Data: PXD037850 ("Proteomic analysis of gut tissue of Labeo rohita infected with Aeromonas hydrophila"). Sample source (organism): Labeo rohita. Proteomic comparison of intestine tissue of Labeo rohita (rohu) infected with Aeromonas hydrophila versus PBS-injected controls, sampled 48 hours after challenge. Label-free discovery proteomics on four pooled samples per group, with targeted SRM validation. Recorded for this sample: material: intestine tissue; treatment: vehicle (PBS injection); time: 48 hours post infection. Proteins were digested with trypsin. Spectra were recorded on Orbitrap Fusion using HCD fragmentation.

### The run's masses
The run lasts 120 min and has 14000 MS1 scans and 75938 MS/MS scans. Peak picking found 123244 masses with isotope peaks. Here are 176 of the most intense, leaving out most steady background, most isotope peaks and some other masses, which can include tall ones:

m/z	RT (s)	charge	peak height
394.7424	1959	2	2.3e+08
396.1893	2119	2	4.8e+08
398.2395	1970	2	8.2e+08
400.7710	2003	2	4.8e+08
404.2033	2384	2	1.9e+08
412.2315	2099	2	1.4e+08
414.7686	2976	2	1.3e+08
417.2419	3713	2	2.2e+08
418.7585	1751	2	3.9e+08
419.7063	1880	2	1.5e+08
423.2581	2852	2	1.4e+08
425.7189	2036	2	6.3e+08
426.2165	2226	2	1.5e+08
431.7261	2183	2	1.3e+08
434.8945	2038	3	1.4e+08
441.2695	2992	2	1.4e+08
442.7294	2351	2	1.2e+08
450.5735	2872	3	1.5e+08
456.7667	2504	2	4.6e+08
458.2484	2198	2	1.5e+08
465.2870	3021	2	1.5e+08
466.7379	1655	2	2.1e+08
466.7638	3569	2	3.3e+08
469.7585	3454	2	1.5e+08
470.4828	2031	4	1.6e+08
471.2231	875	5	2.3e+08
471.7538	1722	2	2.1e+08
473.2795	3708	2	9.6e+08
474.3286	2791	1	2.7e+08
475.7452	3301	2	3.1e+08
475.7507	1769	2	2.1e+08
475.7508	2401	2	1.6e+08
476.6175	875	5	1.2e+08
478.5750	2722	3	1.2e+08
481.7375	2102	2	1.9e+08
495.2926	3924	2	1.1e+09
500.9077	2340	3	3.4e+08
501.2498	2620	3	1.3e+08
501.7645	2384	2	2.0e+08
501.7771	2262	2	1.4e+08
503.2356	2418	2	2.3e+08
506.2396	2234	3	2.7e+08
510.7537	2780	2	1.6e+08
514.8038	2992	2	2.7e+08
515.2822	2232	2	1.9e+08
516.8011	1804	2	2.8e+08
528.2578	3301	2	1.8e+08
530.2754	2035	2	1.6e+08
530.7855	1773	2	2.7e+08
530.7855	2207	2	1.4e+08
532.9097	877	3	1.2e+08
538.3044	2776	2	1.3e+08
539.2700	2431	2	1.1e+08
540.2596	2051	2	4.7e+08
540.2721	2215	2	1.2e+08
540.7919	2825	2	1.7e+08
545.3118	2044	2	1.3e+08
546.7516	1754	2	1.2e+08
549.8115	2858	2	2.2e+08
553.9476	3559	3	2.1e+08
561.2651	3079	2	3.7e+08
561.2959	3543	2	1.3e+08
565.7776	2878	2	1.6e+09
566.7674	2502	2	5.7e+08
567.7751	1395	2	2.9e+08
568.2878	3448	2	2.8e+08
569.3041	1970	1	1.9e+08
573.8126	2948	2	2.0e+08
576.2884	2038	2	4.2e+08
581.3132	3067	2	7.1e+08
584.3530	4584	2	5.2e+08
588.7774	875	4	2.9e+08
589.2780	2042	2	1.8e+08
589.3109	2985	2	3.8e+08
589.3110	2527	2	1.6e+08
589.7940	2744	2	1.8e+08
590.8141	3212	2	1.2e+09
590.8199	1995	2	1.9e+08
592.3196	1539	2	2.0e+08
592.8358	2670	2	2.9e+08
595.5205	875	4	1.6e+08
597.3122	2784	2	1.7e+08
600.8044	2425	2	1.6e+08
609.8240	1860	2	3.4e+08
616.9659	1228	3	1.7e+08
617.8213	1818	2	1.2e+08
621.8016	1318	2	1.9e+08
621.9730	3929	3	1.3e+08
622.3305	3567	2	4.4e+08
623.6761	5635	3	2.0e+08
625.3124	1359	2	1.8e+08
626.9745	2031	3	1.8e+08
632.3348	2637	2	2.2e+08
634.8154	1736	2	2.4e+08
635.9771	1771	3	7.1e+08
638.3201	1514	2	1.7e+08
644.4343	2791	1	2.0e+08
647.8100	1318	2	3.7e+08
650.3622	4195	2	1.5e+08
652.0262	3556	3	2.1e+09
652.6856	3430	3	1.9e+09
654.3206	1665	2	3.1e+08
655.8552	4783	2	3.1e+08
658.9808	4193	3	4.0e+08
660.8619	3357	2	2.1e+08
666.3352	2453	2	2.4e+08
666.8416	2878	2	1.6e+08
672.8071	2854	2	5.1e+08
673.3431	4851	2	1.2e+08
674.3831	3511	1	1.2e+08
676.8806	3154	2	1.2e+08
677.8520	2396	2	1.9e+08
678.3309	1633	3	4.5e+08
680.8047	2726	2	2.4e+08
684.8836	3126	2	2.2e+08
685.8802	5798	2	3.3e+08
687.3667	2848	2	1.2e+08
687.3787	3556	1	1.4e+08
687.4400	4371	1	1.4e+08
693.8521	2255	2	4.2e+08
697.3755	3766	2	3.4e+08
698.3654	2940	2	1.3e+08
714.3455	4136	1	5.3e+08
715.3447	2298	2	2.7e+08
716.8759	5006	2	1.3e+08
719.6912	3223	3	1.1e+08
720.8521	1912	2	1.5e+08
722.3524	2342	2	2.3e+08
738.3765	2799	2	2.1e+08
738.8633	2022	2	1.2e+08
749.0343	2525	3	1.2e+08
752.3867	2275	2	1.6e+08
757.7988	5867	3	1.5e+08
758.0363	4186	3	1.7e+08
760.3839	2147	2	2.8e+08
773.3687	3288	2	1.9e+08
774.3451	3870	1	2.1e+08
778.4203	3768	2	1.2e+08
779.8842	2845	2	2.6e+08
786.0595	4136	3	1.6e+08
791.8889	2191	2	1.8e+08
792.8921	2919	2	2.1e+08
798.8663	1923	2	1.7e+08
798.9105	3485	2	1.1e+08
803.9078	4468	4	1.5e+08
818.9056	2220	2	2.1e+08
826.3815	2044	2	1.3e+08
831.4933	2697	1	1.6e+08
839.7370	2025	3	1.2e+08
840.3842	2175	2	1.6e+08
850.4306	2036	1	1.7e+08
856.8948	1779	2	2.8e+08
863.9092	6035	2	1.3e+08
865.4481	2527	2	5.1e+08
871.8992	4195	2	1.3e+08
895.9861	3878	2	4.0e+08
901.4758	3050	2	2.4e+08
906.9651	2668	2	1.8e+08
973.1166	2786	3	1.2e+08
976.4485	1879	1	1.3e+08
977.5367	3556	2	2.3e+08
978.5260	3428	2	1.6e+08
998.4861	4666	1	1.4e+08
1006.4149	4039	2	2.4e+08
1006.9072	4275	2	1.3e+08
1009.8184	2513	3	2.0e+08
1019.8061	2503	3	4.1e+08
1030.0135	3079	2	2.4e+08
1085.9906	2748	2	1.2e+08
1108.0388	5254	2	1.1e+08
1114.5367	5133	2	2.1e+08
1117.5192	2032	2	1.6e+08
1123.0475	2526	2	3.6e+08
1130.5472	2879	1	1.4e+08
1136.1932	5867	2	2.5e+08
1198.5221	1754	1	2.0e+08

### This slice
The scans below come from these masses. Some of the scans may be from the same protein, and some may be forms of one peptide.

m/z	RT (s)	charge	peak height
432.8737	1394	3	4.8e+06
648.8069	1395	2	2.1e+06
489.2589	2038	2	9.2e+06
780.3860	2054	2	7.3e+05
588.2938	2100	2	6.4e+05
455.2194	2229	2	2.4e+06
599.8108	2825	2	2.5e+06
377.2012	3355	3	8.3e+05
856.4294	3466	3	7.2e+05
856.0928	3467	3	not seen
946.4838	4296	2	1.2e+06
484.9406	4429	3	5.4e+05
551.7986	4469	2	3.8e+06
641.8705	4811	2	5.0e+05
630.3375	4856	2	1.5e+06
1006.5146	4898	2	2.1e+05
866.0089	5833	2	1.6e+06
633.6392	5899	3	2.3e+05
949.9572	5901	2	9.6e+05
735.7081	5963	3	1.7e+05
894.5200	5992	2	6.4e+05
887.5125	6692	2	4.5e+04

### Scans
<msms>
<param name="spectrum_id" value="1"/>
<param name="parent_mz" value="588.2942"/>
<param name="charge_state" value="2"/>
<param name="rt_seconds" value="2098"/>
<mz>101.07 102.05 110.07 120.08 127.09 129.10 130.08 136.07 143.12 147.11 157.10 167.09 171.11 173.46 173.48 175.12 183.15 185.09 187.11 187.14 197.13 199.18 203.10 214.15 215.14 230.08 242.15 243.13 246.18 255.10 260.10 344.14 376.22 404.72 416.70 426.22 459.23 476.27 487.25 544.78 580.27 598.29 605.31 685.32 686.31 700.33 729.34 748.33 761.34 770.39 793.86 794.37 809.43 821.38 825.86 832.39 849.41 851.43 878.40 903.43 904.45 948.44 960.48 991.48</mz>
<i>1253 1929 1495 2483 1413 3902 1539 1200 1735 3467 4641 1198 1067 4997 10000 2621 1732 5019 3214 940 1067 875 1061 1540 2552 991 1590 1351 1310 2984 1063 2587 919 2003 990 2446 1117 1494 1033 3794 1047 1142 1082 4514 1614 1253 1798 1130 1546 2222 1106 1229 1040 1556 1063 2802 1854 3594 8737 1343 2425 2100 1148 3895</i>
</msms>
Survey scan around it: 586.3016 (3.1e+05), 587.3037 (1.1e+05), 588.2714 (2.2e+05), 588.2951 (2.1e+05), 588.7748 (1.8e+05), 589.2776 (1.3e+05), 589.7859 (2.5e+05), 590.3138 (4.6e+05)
Fragment assignments: 102.05 is imm(E) | 129.10 is y(1)-H2O | 130.08 is y(1)-NH3 | 147.11 is y(1) | 157.10 is a(2) | 185.09 is b(2) | 246.18 is y(2) | 476.27 is y(4) | 487.25 is y(9)-H2O 2+ | 544.78 is y(10) 2+ | 605.31 is y(5) | 821.38 is y(7) | 878.40 is y(8) | 991.48 is y(9)
Leading candidate: SPLGSEETEVK [99%]
Source protein: Reticulon (ROHU_036998, A0A498M998)

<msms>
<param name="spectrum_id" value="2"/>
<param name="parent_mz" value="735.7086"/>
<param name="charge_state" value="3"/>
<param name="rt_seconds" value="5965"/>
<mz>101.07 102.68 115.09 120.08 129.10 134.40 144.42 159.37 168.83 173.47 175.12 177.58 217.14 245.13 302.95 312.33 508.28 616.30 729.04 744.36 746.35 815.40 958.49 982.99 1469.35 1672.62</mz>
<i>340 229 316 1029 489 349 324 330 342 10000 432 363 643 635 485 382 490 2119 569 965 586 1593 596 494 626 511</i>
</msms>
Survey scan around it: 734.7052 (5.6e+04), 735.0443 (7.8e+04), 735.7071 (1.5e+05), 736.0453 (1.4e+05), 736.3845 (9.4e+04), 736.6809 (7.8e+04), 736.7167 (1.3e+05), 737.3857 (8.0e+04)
Fragment assignments: 101.07 is imm(Q) | 120.08 is imm(F) | 175.12 is y(1) | 217.14 is a(2) | 245.13 is b(2) | 616.30 is y(5) | 744.36 is y(6) | 746.35 is b(7) | 815.40 is y(7)
Leading candidate: MLVGMVDVIFADVAQPDQTR [90%]
Source protein: G protein-activated inward rectifier potassium channel 1 (ROHU_036117, A0A498NKU3)

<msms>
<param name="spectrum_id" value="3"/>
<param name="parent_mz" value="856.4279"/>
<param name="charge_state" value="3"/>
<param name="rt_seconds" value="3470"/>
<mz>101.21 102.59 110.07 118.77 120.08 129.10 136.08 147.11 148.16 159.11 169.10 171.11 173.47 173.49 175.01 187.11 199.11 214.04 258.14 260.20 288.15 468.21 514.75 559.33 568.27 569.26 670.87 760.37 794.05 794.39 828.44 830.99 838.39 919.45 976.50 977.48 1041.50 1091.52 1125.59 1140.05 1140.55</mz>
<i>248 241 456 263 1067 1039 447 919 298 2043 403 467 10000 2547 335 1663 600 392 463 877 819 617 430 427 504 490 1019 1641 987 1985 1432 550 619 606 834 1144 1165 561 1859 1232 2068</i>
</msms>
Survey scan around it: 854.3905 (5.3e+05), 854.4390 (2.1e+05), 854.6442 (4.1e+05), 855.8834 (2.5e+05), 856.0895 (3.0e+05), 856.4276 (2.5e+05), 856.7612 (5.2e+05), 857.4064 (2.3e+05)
Fragment assignments: 110.07 is imm(H) | 129.10 is y(1)-H2O | 147.11 is y(1) | 159.11 is a(2) | 169.10 is b(2)-H2O | 187.11 is b(2) | 260.20 is y(2) | 288.15 is b(3) | 760.37 is y(21) 3+ | 794.05 is y(22) 3+ | 794.39 is y(22) 3+ isotope | 828.44 is y(7) | 919.45 is y(17) 2+ | 1091.52 is y(20) 2+ | 1125.59 is y(10) | 1140.05 is y(21) 2+ | 1140.55 is y(21) 2+ isotope
Leading candidate: SVTPTQDSSNISSHPSIPEVQDIK selected as M+1 [90%]
Source protein: Reticulon (ROHU_036998, A0A498M998)

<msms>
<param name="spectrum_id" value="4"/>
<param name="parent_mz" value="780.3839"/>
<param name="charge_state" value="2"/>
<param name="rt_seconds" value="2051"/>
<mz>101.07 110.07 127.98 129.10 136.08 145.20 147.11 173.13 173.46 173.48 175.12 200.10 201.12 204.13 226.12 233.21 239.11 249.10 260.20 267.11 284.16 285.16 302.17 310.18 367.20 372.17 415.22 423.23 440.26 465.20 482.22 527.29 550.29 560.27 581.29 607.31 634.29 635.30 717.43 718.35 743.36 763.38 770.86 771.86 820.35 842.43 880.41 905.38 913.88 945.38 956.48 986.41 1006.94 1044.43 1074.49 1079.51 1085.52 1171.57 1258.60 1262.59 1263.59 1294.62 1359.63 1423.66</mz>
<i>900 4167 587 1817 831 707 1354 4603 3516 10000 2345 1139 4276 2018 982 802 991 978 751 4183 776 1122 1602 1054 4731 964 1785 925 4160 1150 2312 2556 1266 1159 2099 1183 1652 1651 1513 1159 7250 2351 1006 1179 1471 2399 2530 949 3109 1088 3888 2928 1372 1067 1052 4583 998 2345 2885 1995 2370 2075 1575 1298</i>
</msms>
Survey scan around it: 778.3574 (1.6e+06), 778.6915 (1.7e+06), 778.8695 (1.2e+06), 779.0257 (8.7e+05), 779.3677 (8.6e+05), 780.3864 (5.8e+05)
Fragment assignments: 101.07 is imm(Q) | 173.13 is a(2) | 175.12 is y(1) | 201.12 is b(2) | 284.16 is b(3)-H2O | 302.17 is b(3) | 423.23 is y(4)-NH3 | 440.26 is y(4) | 527.29 is y(5) | 743.36 is y(7) | 842.43 is y(8) | 956.48 is y(9) | 1171.57 is y(11) | 1258.60 is y(12) | 1359.63 is y(13)
Leading candidate: SLTSSQNVSESPPAR [99%]
Source protein: Isocitrate dehydrogenase [NAD] subunit, mitochondrial (ROHU_016213, A0A498NKD0)

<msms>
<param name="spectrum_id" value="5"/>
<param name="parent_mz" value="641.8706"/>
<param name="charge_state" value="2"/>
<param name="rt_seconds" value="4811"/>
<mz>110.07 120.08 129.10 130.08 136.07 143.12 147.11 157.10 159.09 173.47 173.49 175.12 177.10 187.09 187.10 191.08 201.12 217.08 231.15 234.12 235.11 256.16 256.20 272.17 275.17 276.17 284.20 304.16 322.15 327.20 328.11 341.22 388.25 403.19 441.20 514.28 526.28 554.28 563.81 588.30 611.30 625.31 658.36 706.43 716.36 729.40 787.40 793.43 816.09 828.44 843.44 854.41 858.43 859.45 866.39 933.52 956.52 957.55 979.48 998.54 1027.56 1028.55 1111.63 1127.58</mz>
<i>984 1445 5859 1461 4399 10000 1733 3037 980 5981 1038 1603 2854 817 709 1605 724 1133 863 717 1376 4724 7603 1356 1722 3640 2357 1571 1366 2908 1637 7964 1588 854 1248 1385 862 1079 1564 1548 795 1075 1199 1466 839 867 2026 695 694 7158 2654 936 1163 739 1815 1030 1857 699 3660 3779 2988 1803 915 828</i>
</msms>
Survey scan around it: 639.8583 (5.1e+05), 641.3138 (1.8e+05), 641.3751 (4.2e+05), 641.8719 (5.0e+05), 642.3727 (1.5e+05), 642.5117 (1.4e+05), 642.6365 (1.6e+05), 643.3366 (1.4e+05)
Fragment assignments: 110.07 is imm(H) | 120.08 is imm(F) | 129.10 is a(1) | 130.08 is y(1)-NH3 | 147.11 is y(1) | 157.10 is b(1) | 256.16 is b(2) | 284.20 is internal VAL | 327.20 is b(3) | 514.28 is y(9) 2+ | 563.81 is y(10) 2+ | 658.36 is y(5) | 729.40 is y(6) | 843.44 is y(7) | 956.52 is y(8) | 1027.56 is y(9)
Leading candidate: (carb)-IVALNAHNFLK [80%]
Source protein: G protein-activated inward rectifier potassium channel 1 (ROHU_036117, A0A498NKU3), if the peptide is right

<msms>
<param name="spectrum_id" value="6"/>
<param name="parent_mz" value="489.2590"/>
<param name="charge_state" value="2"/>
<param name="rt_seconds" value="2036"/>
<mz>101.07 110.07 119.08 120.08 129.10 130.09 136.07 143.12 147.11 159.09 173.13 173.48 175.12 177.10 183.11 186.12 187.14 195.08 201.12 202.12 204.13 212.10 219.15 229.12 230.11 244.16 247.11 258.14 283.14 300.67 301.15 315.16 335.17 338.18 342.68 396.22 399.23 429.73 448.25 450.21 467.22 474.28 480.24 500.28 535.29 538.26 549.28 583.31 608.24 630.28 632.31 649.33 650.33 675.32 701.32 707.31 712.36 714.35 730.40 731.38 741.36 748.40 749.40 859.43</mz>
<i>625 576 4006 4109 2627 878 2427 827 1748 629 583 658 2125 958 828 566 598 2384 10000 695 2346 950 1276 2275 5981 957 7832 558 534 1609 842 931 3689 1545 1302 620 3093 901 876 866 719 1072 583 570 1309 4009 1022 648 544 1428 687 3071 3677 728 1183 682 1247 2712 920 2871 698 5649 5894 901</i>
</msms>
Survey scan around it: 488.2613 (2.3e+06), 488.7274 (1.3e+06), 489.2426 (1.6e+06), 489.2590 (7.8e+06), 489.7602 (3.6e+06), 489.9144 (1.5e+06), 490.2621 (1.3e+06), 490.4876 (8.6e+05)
Fragment assignments: 101.07 is imm(Q) | 129.10 is y(1)-H2O | 130.09 is y(1)-NH3 | 147.11 is y(1) | 186.12 is y(2)-H2O | 204.13 is y(2) | 212.10 is b(2)-H2O | 230.11 is b(2) | 283.14 is internal VNS-H2O | 301.15 is internal VNS | 315.16 is internal NSI | 335.17 is y(3) | 429.73 is y(8)-H2O 2+ | 480.24 is precursor-H2O 2+ | 535.29 is y(5) | 632.31 is y(6)-NH3 | 649.33 is y(6) | 748.40 is y(7) | 859.43 is y(8)-NH3
Leading candidate: TQVNSIMGK [99%]
Source protein: Reticulon (ROHU_036998, A0A498M998)

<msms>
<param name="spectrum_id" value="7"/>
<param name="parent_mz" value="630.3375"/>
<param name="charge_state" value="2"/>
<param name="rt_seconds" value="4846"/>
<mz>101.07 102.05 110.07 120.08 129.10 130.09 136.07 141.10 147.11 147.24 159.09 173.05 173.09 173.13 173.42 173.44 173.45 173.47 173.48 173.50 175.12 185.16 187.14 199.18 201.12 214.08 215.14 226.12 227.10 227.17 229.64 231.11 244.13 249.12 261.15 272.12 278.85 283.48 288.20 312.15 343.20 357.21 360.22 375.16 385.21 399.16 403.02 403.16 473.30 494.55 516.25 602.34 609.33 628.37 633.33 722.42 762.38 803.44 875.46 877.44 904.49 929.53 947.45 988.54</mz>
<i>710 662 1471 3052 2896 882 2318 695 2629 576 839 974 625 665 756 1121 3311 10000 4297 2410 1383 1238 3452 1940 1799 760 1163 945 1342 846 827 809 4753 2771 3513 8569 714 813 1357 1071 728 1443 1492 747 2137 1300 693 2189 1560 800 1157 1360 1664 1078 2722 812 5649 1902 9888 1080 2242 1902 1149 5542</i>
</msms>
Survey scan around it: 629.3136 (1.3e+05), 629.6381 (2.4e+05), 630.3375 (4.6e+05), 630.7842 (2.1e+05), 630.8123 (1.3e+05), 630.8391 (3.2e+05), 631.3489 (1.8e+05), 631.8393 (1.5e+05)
Fragment assignments: 102.05 is imm(E) | 129.10 is y(1)-H2O | 130.09 is y(1)-NH3 | 147.11 is y(1) | 173.05 is b(2) | 244.13 is a(3) | 261.15 is y(2) | 272.12 is b(3) | 357.21 is a(4) | 360.22 is y(3) | 385.21 is b(4) | 403.16 is internal LC(cam)E | 473.30 is y(4) | 516.25 is internal ILC(cam)E | 602.34 is y(5) | 762.38 is y(6) | 875.46 is y(7) | 988.54 is y(8)
Leading candidate: N(deam)GVILC(cam)ELVNK [98%]
Source protein: Calponin (ROHU_000631, A0A498P452)

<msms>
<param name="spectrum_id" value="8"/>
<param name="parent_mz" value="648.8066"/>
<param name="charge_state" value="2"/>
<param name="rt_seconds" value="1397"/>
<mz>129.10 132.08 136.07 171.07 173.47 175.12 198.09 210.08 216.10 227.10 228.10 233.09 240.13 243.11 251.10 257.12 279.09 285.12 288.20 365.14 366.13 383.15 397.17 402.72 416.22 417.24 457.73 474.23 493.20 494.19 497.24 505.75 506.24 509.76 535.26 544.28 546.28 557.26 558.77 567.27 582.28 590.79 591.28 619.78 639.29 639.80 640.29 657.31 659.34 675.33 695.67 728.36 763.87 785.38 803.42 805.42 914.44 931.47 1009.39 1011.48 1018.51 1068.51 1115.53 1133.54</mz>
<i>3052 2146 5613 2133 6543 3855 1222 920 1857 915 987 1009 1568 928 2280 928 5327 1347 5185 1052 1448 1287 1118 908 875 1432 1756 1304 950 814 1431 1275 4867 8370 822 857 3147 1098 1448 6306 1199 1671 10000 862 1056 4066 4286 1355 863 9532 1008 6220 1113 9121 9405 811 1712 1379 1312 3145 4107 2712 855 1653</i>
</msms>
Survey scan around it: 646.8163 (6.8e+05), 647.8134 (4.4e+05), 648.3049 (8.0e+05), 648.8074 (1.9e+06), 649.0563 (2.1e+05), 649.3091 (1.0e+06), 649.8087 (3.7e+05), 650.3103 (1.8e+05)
Fragment assignments: 136.07 is imm(Y) | 175.12 is y(1) | 198.09 is internal SQ-H2O | 216.10 is internal SQ | 251.10 is a(2) | 279.09 is b(2) | 288.20 is y(2) | 366.13 is b(3) | 417.24 is y(3) | 457.73 is y(7)-NH3 2+ | 494.19 is b(4) | 509.76 is y(8) 2+ | 546.28 is y(4) | 567.27 is y(9) 2+ | 639.80 is precursor-H2O 2+ | 640.29 is precursor-NH3 2+ | 657.31 is y(5)-H2O | 675.33 is y(5) | 803.42 is y(6) | 931.47 is y(7) | 1009.39 is b(8) | 1018.51 is y(8) | 1115.53 is y(9)-H2O | 1133.54 is y(9)
Leading candidate: YDSQKEEELR [99%]
Source protein: Calponin (ROHU_000631, A0A498P452)

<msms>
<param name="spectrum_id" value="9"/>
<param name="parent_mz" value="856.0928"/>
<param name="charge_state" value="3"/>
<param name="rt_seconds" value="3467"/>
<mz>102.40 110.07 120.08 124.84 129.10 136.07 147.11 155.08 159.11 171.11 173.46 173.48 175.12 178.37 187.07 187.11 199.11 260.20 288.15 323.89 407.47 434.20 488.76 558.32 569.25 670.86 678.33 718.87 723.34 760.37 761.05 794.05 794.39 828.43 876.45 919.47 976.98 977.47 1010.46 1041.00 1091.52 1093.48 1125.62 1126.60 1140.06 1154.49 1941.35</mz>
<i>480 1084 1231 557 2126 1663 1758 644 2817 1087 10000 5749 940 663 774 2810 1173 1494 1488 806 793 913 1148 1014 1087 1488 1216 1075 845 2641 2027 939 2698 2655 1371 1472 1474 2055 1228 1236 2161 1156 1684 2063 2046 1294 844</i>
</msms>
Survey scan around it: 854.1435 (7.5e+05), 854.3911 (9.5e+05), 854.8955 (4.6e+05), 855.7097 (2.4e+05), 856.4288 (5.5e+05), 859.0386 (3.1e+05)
Fragment assignments: 110.07 is imm(H) | 129.10 is y(1)-H2O | 147.11 is y(1) | 159.11 is a(2) | 187.11 is b(2) | 260.20 is y(2) | 288.15 is b(3) | 569.25 is internal PEVQD | 718.87 is y(13) 2+ | 760.37 is y(21) 3+ | 828.43 is y(7) | 919.47 is y(17) 2+ | 976.98 is y(18) 2+ | 977.47 is y(18) 2+ isotope | 1041.00 is y(19) 2+ | 1091.52 is y(20) 2+ | 1125.62 is y(10) | 1140.06 is y(21) 2+
Leading candidate: SVTPTQDSSNISSHPSIPEVQDIK [90%]
Source protein: Reticulon (ROHU_036998, A0A498M998)

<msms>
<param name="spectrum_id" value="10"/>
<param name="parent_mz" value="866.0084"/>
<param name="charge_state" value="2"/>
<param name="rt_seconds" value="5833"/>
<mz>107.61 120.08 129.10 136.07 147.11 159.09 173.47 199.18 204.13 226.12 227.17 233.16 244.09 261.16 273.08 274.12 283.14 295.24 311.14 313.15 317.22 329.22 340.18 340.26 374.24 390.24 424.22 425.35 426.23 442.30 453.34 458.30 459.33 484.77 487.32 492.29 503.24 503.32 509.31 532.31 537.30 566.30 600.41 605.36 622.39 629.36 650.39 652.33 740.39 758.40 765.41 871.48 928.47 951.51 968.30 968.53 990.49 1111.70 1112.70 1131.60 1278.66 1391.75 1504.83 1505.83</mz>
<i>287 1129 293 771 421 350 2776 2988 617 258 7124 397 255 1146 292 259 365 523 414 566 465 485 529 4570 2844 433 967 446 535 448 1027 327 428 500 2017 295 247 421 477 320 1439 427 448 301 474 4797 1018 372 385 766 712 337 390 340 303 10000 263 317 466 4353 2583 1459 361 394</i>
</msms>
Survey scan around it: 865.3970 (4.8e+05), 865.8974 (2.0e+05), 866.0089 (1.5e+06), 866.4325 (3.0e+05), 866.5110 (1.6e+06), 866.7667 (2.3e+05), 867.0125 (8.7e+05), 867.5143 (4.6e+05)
Fragment assignments: 120.08 is imm(F) | 129.10 is y(1)-H2O | 136.07 is imm(Y) | 147.11 is y(1) | 199.18 is a(2) | 204.13 is y(2) | 227.17 is b(2) | 233.16 is internal LF-CO | 261.16 is internal LF | 283.14 is internal FY-CO | 311.14 is internal FY | 313.15 is internal PSQ | 317.22 is y(3) | 340.18 is internal PLE | 340.26 is b(3) | 374.24 is internal ILF | 424.22 is internal LFY | 425.35 is a(4) | 426.23 is internal PSQI | 453.34 is b(4) | 484.77 is y(9) 2+ | 487.32 is internal LILF | 503.24 is internal YPLE | 532.31 is y(5) | 537.30 is internal ILFY | 566.30 is y(10) 2+ | 600.41 is b(5) | 629.36 is y(6) | 652.33 is internal PLEPSQ | 740.39 is y(7)-H2O | 758.40 is y(7) | 871.48 is y(8) | 951.51 is y(9)-NH3 | 968.53 is y(9) | 1131.60 is y(10) | 1278.66 is y(11) | 1391.75 is y(12) | 1504.83 is y(13) | 1505.83 is y(13) isotope
Leading candidate: ILILFYPLEPSQIGK [99%]
Source protein: Coiled-coil-helix-coiled-coil-helix domain-containing protein 10, mitochondrial (H4Q32_019570, A0ABQ8LLH0)

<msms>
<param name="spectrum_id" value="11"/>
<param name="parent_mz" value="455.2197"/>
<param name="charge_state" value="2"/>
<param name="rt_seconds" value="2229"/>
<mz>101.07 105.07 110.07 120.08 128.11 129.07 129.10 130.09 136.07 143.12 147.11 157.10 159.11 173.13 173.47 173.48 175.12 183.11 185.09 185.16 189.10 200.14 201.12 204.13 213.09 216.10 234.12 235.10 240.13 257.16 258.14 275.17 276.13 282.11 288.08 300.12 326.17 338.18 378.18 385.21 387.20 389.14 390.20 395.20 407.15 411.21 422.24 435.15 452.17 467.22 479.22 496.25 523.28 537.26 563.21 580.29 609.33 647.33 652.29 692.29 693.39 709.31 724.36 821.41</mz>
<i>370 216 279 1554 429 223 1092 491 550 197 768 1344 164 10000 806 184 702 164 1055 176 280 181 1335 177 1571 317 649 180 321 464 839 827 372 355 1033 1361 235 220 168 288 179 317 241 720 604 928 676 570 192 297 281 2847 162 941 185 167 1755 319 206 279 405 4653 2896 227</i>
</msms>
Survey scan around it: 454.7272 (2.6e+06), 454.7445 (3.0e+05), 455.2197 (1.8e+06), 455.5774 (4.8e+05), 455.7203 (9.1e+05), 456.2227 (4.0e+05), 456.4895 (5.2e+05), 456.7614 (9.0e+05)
Fragment assignments: 101.07 is imm(Q) | 120.08 is imm(F) | 129.10 is y(1)-H2O | 130.09 is y(1)-NH3 | 147.11 is y(1) | 173.13 is a(2) | 183.11 is b(2)-H2O | 201.12 is b(2) | 240.13 is b(3)-H2O | 257.16 is y(2)-H2O | 258.14 is b(3) | 275.17 is y(2) | 276.13 is internal FQ | 288.08 is internal GDD | 422.24 is y(3) | 435.15 is internal GDDF | 537.26 is y(4) | 652.29 is y(5) | 692.29 is y(6)-NH3 | 709.31 is y(6)
Leading candidate: SIGDDFQK [99%]
Source protein: Calponin (ROHU_000631, A0A498P452)
Apparently also in the isolation window: SPDITGYR/2 at m/z 454.73, with 175.12 is y(1) | 185.09 is b(2) | 300.12 is b(3) | 395.20 is y(3) | 496.25 is y(4) | 609.33 is y(5) | 724.36 is y(6) | 821.41 is y(7)

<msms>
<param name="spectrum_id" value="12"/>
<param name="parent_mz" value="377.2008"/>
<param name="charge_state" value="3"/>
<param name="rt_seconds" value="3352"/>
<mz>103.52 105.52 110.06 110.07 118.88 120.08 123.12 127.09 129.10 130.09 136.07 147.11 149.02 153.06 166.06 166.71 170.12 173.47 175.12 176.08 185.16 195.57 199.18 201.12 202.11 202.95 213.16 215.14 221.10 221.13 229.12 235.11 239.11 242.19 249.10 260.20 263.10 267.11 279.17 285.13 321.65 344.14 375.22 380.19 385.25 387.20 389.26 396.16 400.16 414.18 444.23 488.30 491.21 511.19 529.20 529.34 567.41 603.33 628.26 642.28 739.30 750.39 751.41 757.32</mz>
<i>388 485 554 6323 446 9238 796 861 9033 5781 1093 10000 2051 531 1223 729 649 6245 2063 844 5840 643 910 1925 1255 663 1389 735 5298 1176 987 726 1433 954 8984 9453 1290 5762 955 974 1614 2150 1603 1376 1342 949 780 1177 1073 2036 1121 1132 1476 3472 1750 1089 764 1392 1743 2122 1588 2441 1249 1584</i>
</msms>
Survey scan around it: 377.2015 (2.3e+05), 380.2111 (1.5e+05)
Fragment assignments: 110.07 is imm(H) | 120.08 is imm(F) | 129.10 is y(1)-H2O | 130.09 is y(1)-NH3 | 147.11 is y(1) | 215.14 is a(2) | 242.19 is y(2)-H2O | 260.20 is y(2) | 321.65 is b(5) 2+ | 344.14 is internal DLD | 375.22 is y(3) | 380.19 is b(3) | 396.16 is internal EHF-H2O | 400.16 is internal HFD | 414.18 is internal EHF | 444.23 is y(7) 2+ | 488.30 is y(4) | 491.21 is internal FDLD | 529.20 is internal EHFD | 603.33 is y(5) | 642.28 is b(5) | 750.39 is y(6)
Leading candidate: IEHFDLDLK [99%]
Source protein: Aminopeptidase B (H4Q32_023430, A0ABQ8M8J3)

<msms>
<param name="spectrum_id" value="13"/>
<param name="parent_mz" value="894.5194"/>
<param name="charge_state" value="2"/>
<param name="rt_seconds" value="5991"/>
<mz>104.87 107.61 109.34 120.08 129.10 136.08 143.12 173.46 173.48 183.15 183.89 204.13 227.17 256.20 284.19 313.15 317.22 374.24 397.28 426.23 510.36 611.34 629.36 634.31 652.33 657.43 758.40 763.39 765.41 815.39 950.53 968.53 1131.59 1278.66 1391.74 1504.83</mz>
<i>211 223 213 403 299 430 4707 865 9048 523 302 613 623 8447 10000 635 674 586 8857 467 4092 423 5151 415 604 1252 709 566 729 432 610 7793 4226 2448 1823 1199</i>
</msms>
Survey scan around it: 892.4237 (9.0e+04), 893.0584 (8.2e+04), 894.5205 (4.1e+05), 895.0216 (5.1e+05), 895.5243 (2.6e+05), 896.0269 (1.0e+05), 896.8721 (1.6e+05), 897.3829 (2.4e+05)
Relative to scan 10, the neutral mass is about 57.02 Da heavier. Shared peaks include scan 10's y(3), y(6), y(7), y(9), y(10), y(11), y(12) and y(13). Moved by the same mass: that scan's b(2) to 284.19, b(3) to 397.28, b(4) to 510.36, b(5) to 657.43.
Fragment assignments: 120.08 is imm(F) | 129.10 is y(1)-H2O | 136.08 is imm(Y) | 143.12 is a(1) | 204.13 is y(2) | 227.17 is internal LI | 256.20 is a(2) | 284.19 is b(2) | 313.15 is internal PSQ | 317.22 is y(3) | 374.24 is internal ILF | 397.28 is b(3) | 426.23 is internal PSQI | 510.36 is b(4) | 611.34 is y(6)-H2O | 629.36 is y(6) | 652.33 is internal PLEPSQ | 657.43 is b(5) | 758.40 is y(7) | 968.53 is y(9) | 1131.59 is y(10) | 1278.66 is y(11) | 1391.74 is y(12) | 1504.83 is y(13)
Leading candidate: (cam)-ILILFYPLEPSQIGK [75%]
Source protein: Coiled-coil-helix-coiled-coil-helix domain-containing protein 10, mitochondrial (H4Q32_019570, A0ABQ8LLH0), if the peptide is right

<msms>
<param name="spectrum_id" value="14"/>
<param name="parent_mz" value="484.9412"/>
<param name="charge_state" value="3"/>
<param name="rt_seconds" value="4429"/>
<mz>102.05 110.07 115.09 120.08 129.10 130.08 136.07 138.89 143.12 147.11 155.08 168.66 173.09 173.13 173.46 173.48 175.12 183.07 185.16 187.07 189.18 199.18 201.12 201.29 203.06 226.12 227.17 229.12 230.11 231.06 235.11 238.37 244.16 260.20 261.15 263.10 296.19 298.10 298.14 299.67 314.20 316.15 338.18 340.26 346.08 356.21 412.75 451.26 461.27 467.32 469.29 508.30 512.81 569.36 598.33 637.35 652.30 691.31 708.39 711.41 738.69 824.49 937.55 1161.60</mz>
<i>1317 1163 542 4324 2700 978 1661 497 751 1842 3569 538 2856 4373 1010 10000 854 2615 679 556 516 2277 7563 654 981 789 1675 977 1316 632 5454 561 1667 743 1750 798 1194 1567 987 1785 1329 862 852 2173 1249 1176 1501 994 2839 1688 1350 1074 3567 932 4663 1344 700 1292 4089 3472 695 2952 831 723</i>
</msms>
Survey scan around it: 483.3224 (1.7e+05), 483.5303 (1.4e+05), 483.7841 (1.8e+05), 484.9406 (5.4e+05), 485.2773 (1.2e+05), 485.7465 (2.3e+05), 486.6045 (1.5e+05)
Fragment assignments: 102.05 is a(1) | 110.07 is imm(H) | 129.10 is y(1)-H2O | 130.08 is y(1)-NH3 | 147.11 is y(1) | 173.09 is a(2) | 183.07 is b(2)-H2O | 261.15 is y(2) | 296.19 is internal LSL-H2O | 298.10 is b(3)-H2O | 298.14 is internal DLS-H2O | 299.67 is y(5) 2+ | 314.20 is internal LSL | 316.15 is internal DLS | 338.18 is internal IHS | 340.26 is internal LLI | 356.21 is y(6) 2+ | 412.75 is y(7) 2+ | 451.26 is internal LIHS | 461.27 is y(4) | 469.29 is y(8) 2+ | 512.81 is y(9) 2+ | 598.33 is y(5) | 711.41 is y(6) | 824.49 is y(7)
Leading candidate: EADLSLLIHSINK [99%]
Source protein: Reticulon (ROHU_036998, A0A498M998)

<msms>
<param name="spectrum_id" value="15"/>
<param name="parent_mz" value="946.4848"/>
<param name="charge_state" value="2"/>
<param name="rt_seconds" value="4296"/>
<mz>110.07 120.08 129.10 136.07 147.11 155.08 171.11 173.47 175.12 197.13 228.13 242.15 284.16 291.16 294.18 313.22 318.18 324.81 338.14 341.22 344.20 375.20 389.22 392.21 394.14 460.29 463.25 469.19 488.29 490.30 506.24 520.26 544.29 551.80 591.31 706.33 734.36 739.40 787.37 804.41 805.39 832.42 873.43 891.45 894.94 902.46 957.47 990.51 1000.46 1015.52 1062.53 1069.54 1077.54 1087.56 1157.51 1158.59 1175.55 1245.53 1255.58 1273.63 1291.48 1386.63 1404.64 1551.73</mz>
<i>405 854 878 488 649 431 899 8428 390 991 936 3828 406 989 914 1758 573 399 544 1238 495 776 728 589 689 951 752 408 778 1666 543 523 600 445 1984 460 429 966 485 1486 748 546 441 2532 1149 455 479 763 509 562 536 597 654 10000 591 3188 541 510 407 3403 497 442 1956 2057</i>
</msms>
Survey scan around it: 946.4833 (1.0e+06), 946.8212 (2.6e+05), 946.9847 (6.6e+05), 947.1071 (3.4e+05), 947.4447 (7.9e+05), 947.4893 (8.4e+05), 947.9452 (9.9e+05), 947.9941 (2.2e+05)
Fragment assignments: 120.08 is imm(F) | 129.10 is y(1)-H2O | 147.11 is y(1) | 171.11 is b(2) | 197.13 is internal PV | 228.13 is internal GAV | 242.15 is b(3) | 284.16 is internal PVS | 291.16 is y(3) | 313.22 is a(4) | 318.18 is internal AVF | 341.22 is b(4) | 375.20 is internal GAVF | 392.21 is y(4) | 394.14 is internal FMD | 460.29 is a(5) | 463.25 is y(5) | 488.29 is b(5) | 544.29 is y(13) 2+ | 591.31 is y(7) | 734.36 is b(7) | 787.37 is b(8)-H2O | 804.41 is y(10) | 805.39 is b(8) | 873.43 is y(11)-H2O | 891.45 is y(11) | 990.51 is y(12) | 1069.54 is y(13)-H2O | 1087.56 is y(13) | 1158.59 is y(14) | 1273.63 is y(15) | 1404.64 is y(16) | 1551.73 is y(17)
Leading candidate: LGAVFMDAPVSGGVGAATSGK [99%]
Source protein: 3-hydroxyisobutyrate dehydrogenase (H4Q32_017877, A0ABQ8LXW2)

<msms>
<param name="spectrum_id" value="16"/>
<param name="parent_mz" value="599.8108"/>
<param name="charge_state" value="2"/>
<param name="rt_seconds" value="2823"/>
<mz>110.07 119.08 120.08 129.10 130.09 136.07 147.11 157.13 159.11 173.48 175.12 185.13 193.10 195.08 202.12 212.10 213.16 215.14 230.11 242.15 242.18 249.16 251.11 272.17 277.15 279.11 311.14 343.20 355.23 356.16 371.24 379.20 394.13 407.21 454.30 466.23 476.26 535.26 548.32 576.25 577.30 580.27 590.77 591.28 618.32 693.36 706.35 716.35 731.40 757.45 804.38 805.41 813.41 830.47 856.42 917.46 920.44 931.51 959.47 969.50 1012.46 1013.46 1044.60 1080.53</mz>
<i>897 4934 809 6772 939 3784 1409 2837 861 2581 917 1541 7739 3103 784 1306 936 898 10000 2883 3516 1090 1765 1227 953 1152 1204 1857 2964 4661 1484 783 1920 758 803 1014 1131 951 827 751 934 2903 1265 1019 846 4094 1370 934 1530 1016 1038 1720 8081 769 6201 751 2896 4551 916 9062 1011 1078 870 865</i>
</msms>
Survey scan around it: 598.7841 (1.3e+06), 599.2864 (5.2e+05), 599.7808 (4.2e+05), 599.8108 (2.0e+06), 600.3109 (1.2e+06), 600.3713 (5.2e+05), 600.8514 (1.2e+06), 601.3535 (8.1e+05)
Fragment assignments: 129.10 is y(1)-H2O | 130.09 is y(1)-NH3 | 136.07 is imm(Y) | 147.11 is y(1) | 202.12 is a(2) | 212.10 is b(2)-H2O | 230.11 is b(2) | 343.20 is b(3) | 379.20 is y(3) | 466.23 is y(4) | 580.27 is y(5) | 693.36 is y(6) | 716.35 is b(6)-NH3 | 856.42 is y(7) | 969.50 is y(8) | 1080.53 is y(9)-NH3
Leading candidate: TQLYINSTMK [99%]
Source protein: Reticulon (ROHU_036998, A0A498M998)

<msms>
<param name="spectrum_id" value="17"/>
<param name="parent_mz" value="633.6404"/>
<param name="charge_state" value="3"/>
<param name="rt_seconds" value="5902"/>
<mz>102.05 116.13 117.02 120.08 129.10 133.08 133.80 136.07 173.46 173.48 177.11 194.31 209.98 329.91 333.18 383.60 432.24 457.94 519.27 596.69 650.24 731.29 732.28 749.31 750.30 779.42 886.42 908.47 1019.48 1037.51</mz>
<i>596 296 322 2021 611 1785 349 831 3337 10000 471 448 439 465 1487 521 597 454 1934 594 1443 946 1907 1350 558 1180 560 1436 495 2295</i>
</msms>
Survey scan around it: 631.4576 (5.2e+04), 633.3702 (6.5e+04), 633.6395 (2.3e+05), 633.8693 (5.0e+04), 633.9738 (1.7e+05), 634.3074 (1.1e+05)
Fragment assignments: 102.05 is imm(E) | 120.08 is imm(F) | 129.10 is y(1)-H2O | 136.07 is imm(Y) | 333.18 is y(3) | 432.24 is y(4) | 519.27 is y(5) | 650.24 is b(5) | 731.29 is b(6)-H2O | 732.28 is b(6)-NH3 | 749.31 is b(6) | 779.42 is y(7) | 908.47 is y(8) | 1037.51 is y(9)
Leading candidate: QEYDNVIEEFLSVGEK [99%]
Source protein: Aminopeptidase B (H4Q32_023430, A0ABQ8M8J3)

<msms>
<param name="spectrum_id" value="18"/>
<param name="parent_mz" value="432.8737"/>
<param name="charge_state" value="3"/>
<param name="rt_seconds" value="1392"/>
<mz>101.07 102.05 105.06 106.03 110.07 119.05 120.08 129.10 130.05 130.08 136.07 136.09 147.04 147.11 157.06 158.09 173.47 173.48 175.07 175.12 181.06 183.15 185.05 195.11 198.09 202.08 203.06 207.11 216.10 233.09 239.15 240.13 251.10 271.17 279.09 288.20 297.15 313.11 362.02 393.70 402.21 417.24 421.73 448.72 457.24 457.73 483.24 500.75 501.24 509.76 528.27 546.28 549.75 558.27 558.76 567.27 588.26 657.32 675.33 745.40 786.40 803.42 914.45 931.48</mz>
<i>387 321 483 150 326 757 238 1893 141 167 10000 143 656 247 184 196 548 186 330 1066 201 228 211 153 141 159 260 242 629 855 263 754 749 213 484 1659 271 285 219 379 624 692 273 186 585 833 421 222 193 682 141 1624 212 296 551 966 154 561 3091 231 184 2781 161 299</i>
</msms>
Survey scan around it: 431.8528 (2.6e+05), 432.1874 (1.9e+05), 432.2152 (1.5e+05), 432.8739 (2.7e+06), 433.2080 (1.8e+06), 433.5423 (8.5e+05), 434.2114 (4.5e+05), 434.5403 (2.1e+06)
Same neutral mass as scan 8, in a different charge state and at about the same time. The peaks in common include that scan's y(2), y(3), y(4), y(5), y(6), y(7), y(8) 2+ and y(9) 2+.
Fragment assignments: 101.07 is imm(Q) | 102.05 is imm(E) | 136.07 is imm(Y) | 136.09 is y(2)-NH3 2+ | 158.09 is y(1)-NH3 | 175.07 is internal DS-CO | 175.12 is y(1) | 185.05 is internal DS-H2O | 198.09 is internal SQ-H2O | 203.06 is internal DS | 216.10 is internal SQ | 251.10 is a(2) | 271.17 is y(2)-NH3 | 279.09 is b(2) | 288.20 is y(2) | 393.70 is y(6)-NH3 2+ | 402.21 is y(6) 2+ | 417.24 is y(3) | 457.24 is y(7)-H2O 2+ | 457.73 is y(7)-NH3 2+ | 500.75 is y(8)-H2O 2+ | 501.24 is y(8)-NH3 2+ | 509.76 is y(8) 2+ | 528.27 is y(4)-H2O | 546.28 is y(4) | 558.27 is y(9)-H2O 2+ | 558.76 is y(9)-NH3 2+ | 567.27 is y(9) 2+ | 657.32 is y(5)-H2O | 675.33 is y(5) | 786.40 is y(6)-NH3 | 803.42 is y(6) | 914.45 is y(7)-NH3 | 931.48 is y(7)
Leading candidate: YDSQKEEELR [99%]
Source protein: Calponin (ROHU_000631, A0A498P452)

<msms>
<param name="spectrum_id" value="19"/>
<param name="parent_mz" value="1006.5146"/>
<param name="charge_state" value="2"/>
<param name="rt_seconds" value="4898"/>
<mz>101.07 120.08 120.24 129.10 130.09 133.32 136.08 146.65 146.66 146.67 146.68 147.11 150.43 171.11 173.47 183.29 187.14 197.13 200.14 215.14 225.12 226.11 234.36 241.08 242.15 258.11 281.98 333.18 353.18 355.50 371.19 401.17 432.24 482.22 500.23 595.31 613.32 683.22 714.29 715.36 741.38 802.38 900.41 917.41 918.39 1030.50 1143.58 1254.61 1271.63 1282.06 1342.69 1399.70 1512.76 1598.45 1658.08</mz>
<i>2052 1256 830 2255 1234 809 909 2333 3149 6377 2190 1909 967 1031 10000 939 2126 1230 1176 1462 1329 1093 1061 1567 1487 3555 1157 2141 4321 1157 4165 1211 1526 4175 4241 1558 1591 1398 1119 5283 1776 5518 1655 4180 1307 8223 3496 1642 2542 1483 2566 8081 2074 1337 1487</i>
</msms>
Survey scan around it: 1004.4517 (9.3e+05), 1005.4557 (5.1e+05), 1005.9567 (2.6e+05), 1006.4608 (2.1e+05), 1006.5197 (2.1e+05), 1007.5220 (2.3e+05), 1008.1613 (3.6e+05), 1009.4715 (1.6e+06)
Fragment assignments: 101.07 is imm(Q) | 129.10 is y(1)-H2O | 130.09 is y(1)-NH3 | 147.11 is y(1) | 215.14 is a(2) | 225.12 is b(2)-H2O | 242.15 is internal LQ | 258.11 is internal QE | 333.18 is y(3) | 353.18 is b(3)-H2O | 371.19 is b(3) | 432.24 is y(4) | 482.22 is b(4)-H2O | 500.23 is b(4) | 595.31 is b(5)-H2O | 613.32 is b(5) | 715.36 is y(7) | 741.38 is b(7) | 802.38 is y(8) | 917.41 is y(9) | 1030.50 is y(10) | 1143.58 is y(11) | 1254.61 is y(12)-NH3 | 1271.63 is y(12) | 1342.69 is y(13) | 1399.70 is y(14) | 1512.76 is y(15)
Leading candidate: ELQELGAQILDSPADVADK [99%]
Source protein: 3-hydroxyisobutyrate dehydrogenase (H4Q32_017877, A0ABQ8LXW2)

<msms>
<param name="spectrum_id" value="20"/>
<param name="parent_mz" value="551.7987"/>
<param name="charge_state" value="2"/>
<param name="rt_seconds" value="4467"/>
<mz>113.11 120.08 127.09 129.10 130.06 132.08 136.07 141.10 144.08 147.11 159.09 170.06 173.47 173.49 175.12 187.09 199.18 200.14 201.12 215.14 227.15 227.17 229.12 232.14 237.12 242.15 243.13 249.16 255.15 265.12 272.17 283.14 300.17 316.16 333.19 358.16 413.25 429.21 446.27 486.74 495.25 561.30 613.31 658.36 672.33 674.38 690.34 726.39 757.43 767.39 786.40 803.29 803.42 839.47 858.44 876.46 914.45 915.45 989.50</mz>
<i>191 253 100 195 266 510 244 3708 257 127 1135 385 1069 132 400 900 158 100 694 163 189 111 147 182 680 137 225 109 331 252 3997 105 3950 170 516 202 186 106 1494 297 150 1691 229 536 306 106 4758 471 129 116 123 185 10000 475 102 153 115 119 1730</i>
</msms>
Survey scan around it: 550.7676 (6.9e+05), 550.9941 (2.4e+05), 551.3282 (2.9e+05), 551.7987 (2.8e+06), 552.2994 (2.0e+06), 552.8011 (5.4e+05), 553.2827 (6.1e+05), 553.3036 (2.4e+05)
Fragment assignments: 159.09 is imm(W) | 175.12 is y(1) | 201.12 is internal DI-CO | 215.14 is internal IT | 229.12 is internal DI | 232.14 is y(2) | 243.13 is internal IE | 272.17 is a(2) | 300.17 is b(2) | 316.16 is y(3)-NH3 | 333.19 is y(3) | 358.16 is internal IED | 413.25 is b(3) | 429.21 is internal WIE | 446.27 is y(4) | 486.74 is y(8)-NH3 2+ | 495.25 is y(8) 2+ | 561.30 is y(5) | 672.33 is y(6)-H2O | 690.34 is y(6) | 803.42 is y(7) | 989.50 is y(8)
Leading candidate: IWIEDITGR [99%]
Source protein: Calponin (ROHU_000631, A0A498P452)

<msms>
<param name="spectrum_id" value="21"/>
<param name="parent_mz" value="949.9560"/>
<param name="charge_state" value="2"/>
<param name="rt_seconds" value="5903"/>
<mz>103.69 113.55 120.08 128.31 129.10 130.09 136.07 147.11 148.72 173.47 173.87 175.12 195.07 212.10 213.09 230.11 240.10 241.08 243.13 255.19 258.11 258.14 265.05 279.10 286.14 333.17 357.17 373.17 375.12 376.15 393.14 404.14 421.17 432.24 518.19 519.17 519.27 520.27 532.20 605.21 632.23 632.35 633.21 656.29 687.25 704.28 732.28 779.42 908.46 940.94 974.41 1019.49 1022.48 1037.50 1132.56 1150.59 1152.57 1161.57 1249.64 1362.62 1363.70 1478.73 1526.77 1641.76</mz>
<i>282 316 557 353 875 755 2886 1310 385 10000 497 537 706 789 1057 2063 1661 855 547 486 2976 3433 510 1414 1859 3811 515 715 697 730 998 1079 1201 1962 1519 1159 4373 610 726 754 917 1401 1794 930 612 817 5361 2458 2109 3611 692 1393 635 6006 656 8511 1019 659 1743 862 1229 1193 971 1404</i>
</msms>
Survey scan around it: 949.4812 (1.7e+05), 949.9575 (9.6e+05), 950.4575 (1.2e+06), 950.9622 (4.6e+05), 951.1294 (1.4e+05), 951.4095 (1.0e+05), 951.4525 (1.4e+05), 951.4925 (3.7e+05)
Same neutral mass as scan 17, in a different charge state and at about the same time. Recurring here: scan 17's y(3), y(4), y(5), y(7), y(8) and y(9).
Fragment assignments: 120.08 is imm(F) | 129.10 is y(1)-H2O | 130.09 is y(1)-NH3 | 136.07 is imm(Y) | 147.11 is y(1) | 230.11 is a(2) | 240.10 is b(2)-H2O | 241.08 is b(2)-NH3 | 243.13 is internal IE | 258.11 is b(2) | 258.14 is y(2)-H2O | 279.10 is internal YD | 286.14 is internal VGE | 333.17 is y(3) | 373.17 is internal SVGE | 393.14 is internal YDN | 404.14 is b(3)-NH3 | 421.17 is b(3) | 432.24 is y(4) | 518.19 is b(4)-H2O | 519.17 is b(4)-NH3 | 519.27 is y(5) | 632.23 is b(5)-H2O | 632.35 is y(6) | 633.21 is b(5)-NH3 | 732.28 is b(6)-NH3 | 779.42 is y(7) | 908.46 is y(8) | 940.94 is precursor-H2O 2+ | 974.41 is b(8)-NH3 | 1019.49 is y(9)-H2O | 1037.50 is y(9) | 1150.59 is y(10) | 1249.64 is y(11) | 1362.62 is b(11)-H2O | 1363.70 is y(12) | 1478.73 is y(13)
Leading candidate: QEYDNVIEEFLSVGEK [99%]
Source protein: Aminopeptidase B (H4Q32_023430, A0ABQ8M8J3)

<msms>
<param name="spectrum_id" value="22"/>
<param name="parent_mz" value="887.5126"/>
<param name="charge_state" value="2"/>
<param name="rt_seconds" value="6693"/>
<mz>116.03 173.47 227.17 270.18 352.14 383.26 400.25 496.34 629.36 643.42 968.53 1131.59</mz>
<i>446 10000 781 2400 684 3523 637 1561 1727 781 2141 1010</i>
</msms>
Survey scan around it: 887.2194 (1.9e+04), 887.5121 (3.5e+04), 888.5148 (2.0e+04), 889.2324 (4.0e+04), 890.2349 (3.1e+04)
Fragment assignments: 227.17 is internal LI | 270.18 is b(2) | 383.26 is b(3) | 496.34 is b(4) | 629.36 is y(6) | 643.42 is b(5) | 968.53 is y(9) | 1131.59 is y(10)
Leading candidate: (carb)-ILILFYPLEPSQIGK [40%]
Source protein: Coiled-coil-helix-coiled-coil-helix domain-containing protein 10, mitochondrial (H4Q32_019570, A0ABQ8LLH0), if the peptide is right

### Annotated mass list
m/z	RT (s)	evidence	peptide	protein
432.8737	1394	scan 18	YDSQKEEELR	Calponin (A0A498P452)
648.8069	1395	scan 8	YDSQKEEELR	Calponin (A0A498P452)
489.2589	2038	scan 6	TQVNSIMGK	Reticulon (A0A498M998)
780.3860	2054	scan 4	SLTSSQNVSESPPAR	Isocitrate dehydrogenase [NAD] subunit, mitochondrial (A0A498NKD0)
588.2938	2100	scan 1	SPLGSEETEVK	Reticulon (A0A498M998)
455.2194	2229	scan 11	SIGDDFQK	Calponin (A0A498P452)
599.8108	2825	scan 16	TQLYINSTMK	Reticulon (A0A498M998)
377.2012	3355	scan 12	IEHFDLDLK	Aminopeptidase B (A0ABQ8M8J3)
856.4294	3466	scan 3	SVTPTQDSSNISSHPSIPEVQDIK selected as M+1	Reticulon (A0A498M998)
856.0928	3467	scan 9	SVTPTQDSSNISSHPSIPEVQDIK	Reticulon (A0A498M998)
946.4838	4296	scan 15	LGAVFMDAPVSGGVGAATSGK	3-hydroxyisobutyrate dehydrogenase (A0ABQ8LXW2)
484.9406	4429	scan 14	EADLSLLIHSINK	Reticulon (A0A498M998)
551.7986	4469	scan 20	IWIEDITGR	Calponin (A0A498P452)
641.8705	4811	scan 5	(carb)-IVALNAHNFLK (uncertain)	G protein-activated inward rectifier potassium channel 1 (A0A498NKU3), if the peptide is right
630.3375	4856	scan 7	N(deam)GVILC(cam)ELVNK	Calponin (A0A498P452)
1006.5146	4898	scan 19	ELQELGAQILDSPADVADK	3-hydroxyisobutyrate dehydrogenase (A0ABQ8LXW2)
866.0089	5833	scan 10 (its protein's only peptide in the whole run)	ILILFYPLEPSQIGK	Coiled-coil-helix-coiled-coil-helix domain-containing protein 10, mitochondrial (A0ABQ8LLH0) (rests on one peptide)
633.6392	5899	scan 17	QEYDNVIEEFLSVGEK	Aminopeptidase B (A0ABQ8M8J3)
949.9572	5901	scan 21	QEYDNVIEEFLSVGEK	Aminopeptidase B (A0ABQ8M8J3)
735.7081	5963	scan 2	MLVGMVDVIFADVAQPDQTR	G protein-activated inward rectifier potassium channel 1 (A0A498NKU3)
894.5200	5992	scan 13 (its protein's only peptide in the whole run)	(cam)-ILILFYPLEPSQIGK (uncertain)	Coiled-coil-helix-coiled-coil-helix domain-containing protein 10, mitochondrial (A0ABQ8LLH0), if the peptide is right (rests on one peptide)
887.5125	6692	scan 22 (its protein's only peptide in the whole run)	(carb)-ILILFYPLEPSQIGK (only a guess)	Coiled-coil-helix-coiled-coil-helix domain-containing protein 10, mitochondrial (A0ABQ8LLH0), if the peptide is right (rests on one peptide)

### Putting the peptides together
- Scans 1, 3, 6, 9, 14 and 16: 5 peptides of Reticulon (ROHU_036998, A0A498M998). These scans cover residues 145-155, 229-252, 497-509, 602-611 and 678-686 of its 698 residues.
- Scans 7, 8, 11, 18 and 20: 4 peptides of Calponin (ROHU_000631, A0A498P452). These scans cover residues 25-51 and 55-65 of its 322 residues.
- Scans 12, 17 and 21: 2 peptides of Aminopeptidase B (H4Q32_023430, A0ABQ8M8J3). These scans cover residues 26-34 and 279-294 of its 646 residues.
- Scans 15 and 19: 2 peptides of 3-hydroxyisobutyrate dehydrogenase (H4Q32_017877, A0ABQ8LXW2). These scans cover residues 70-88 and 143-163 of its 329 residues.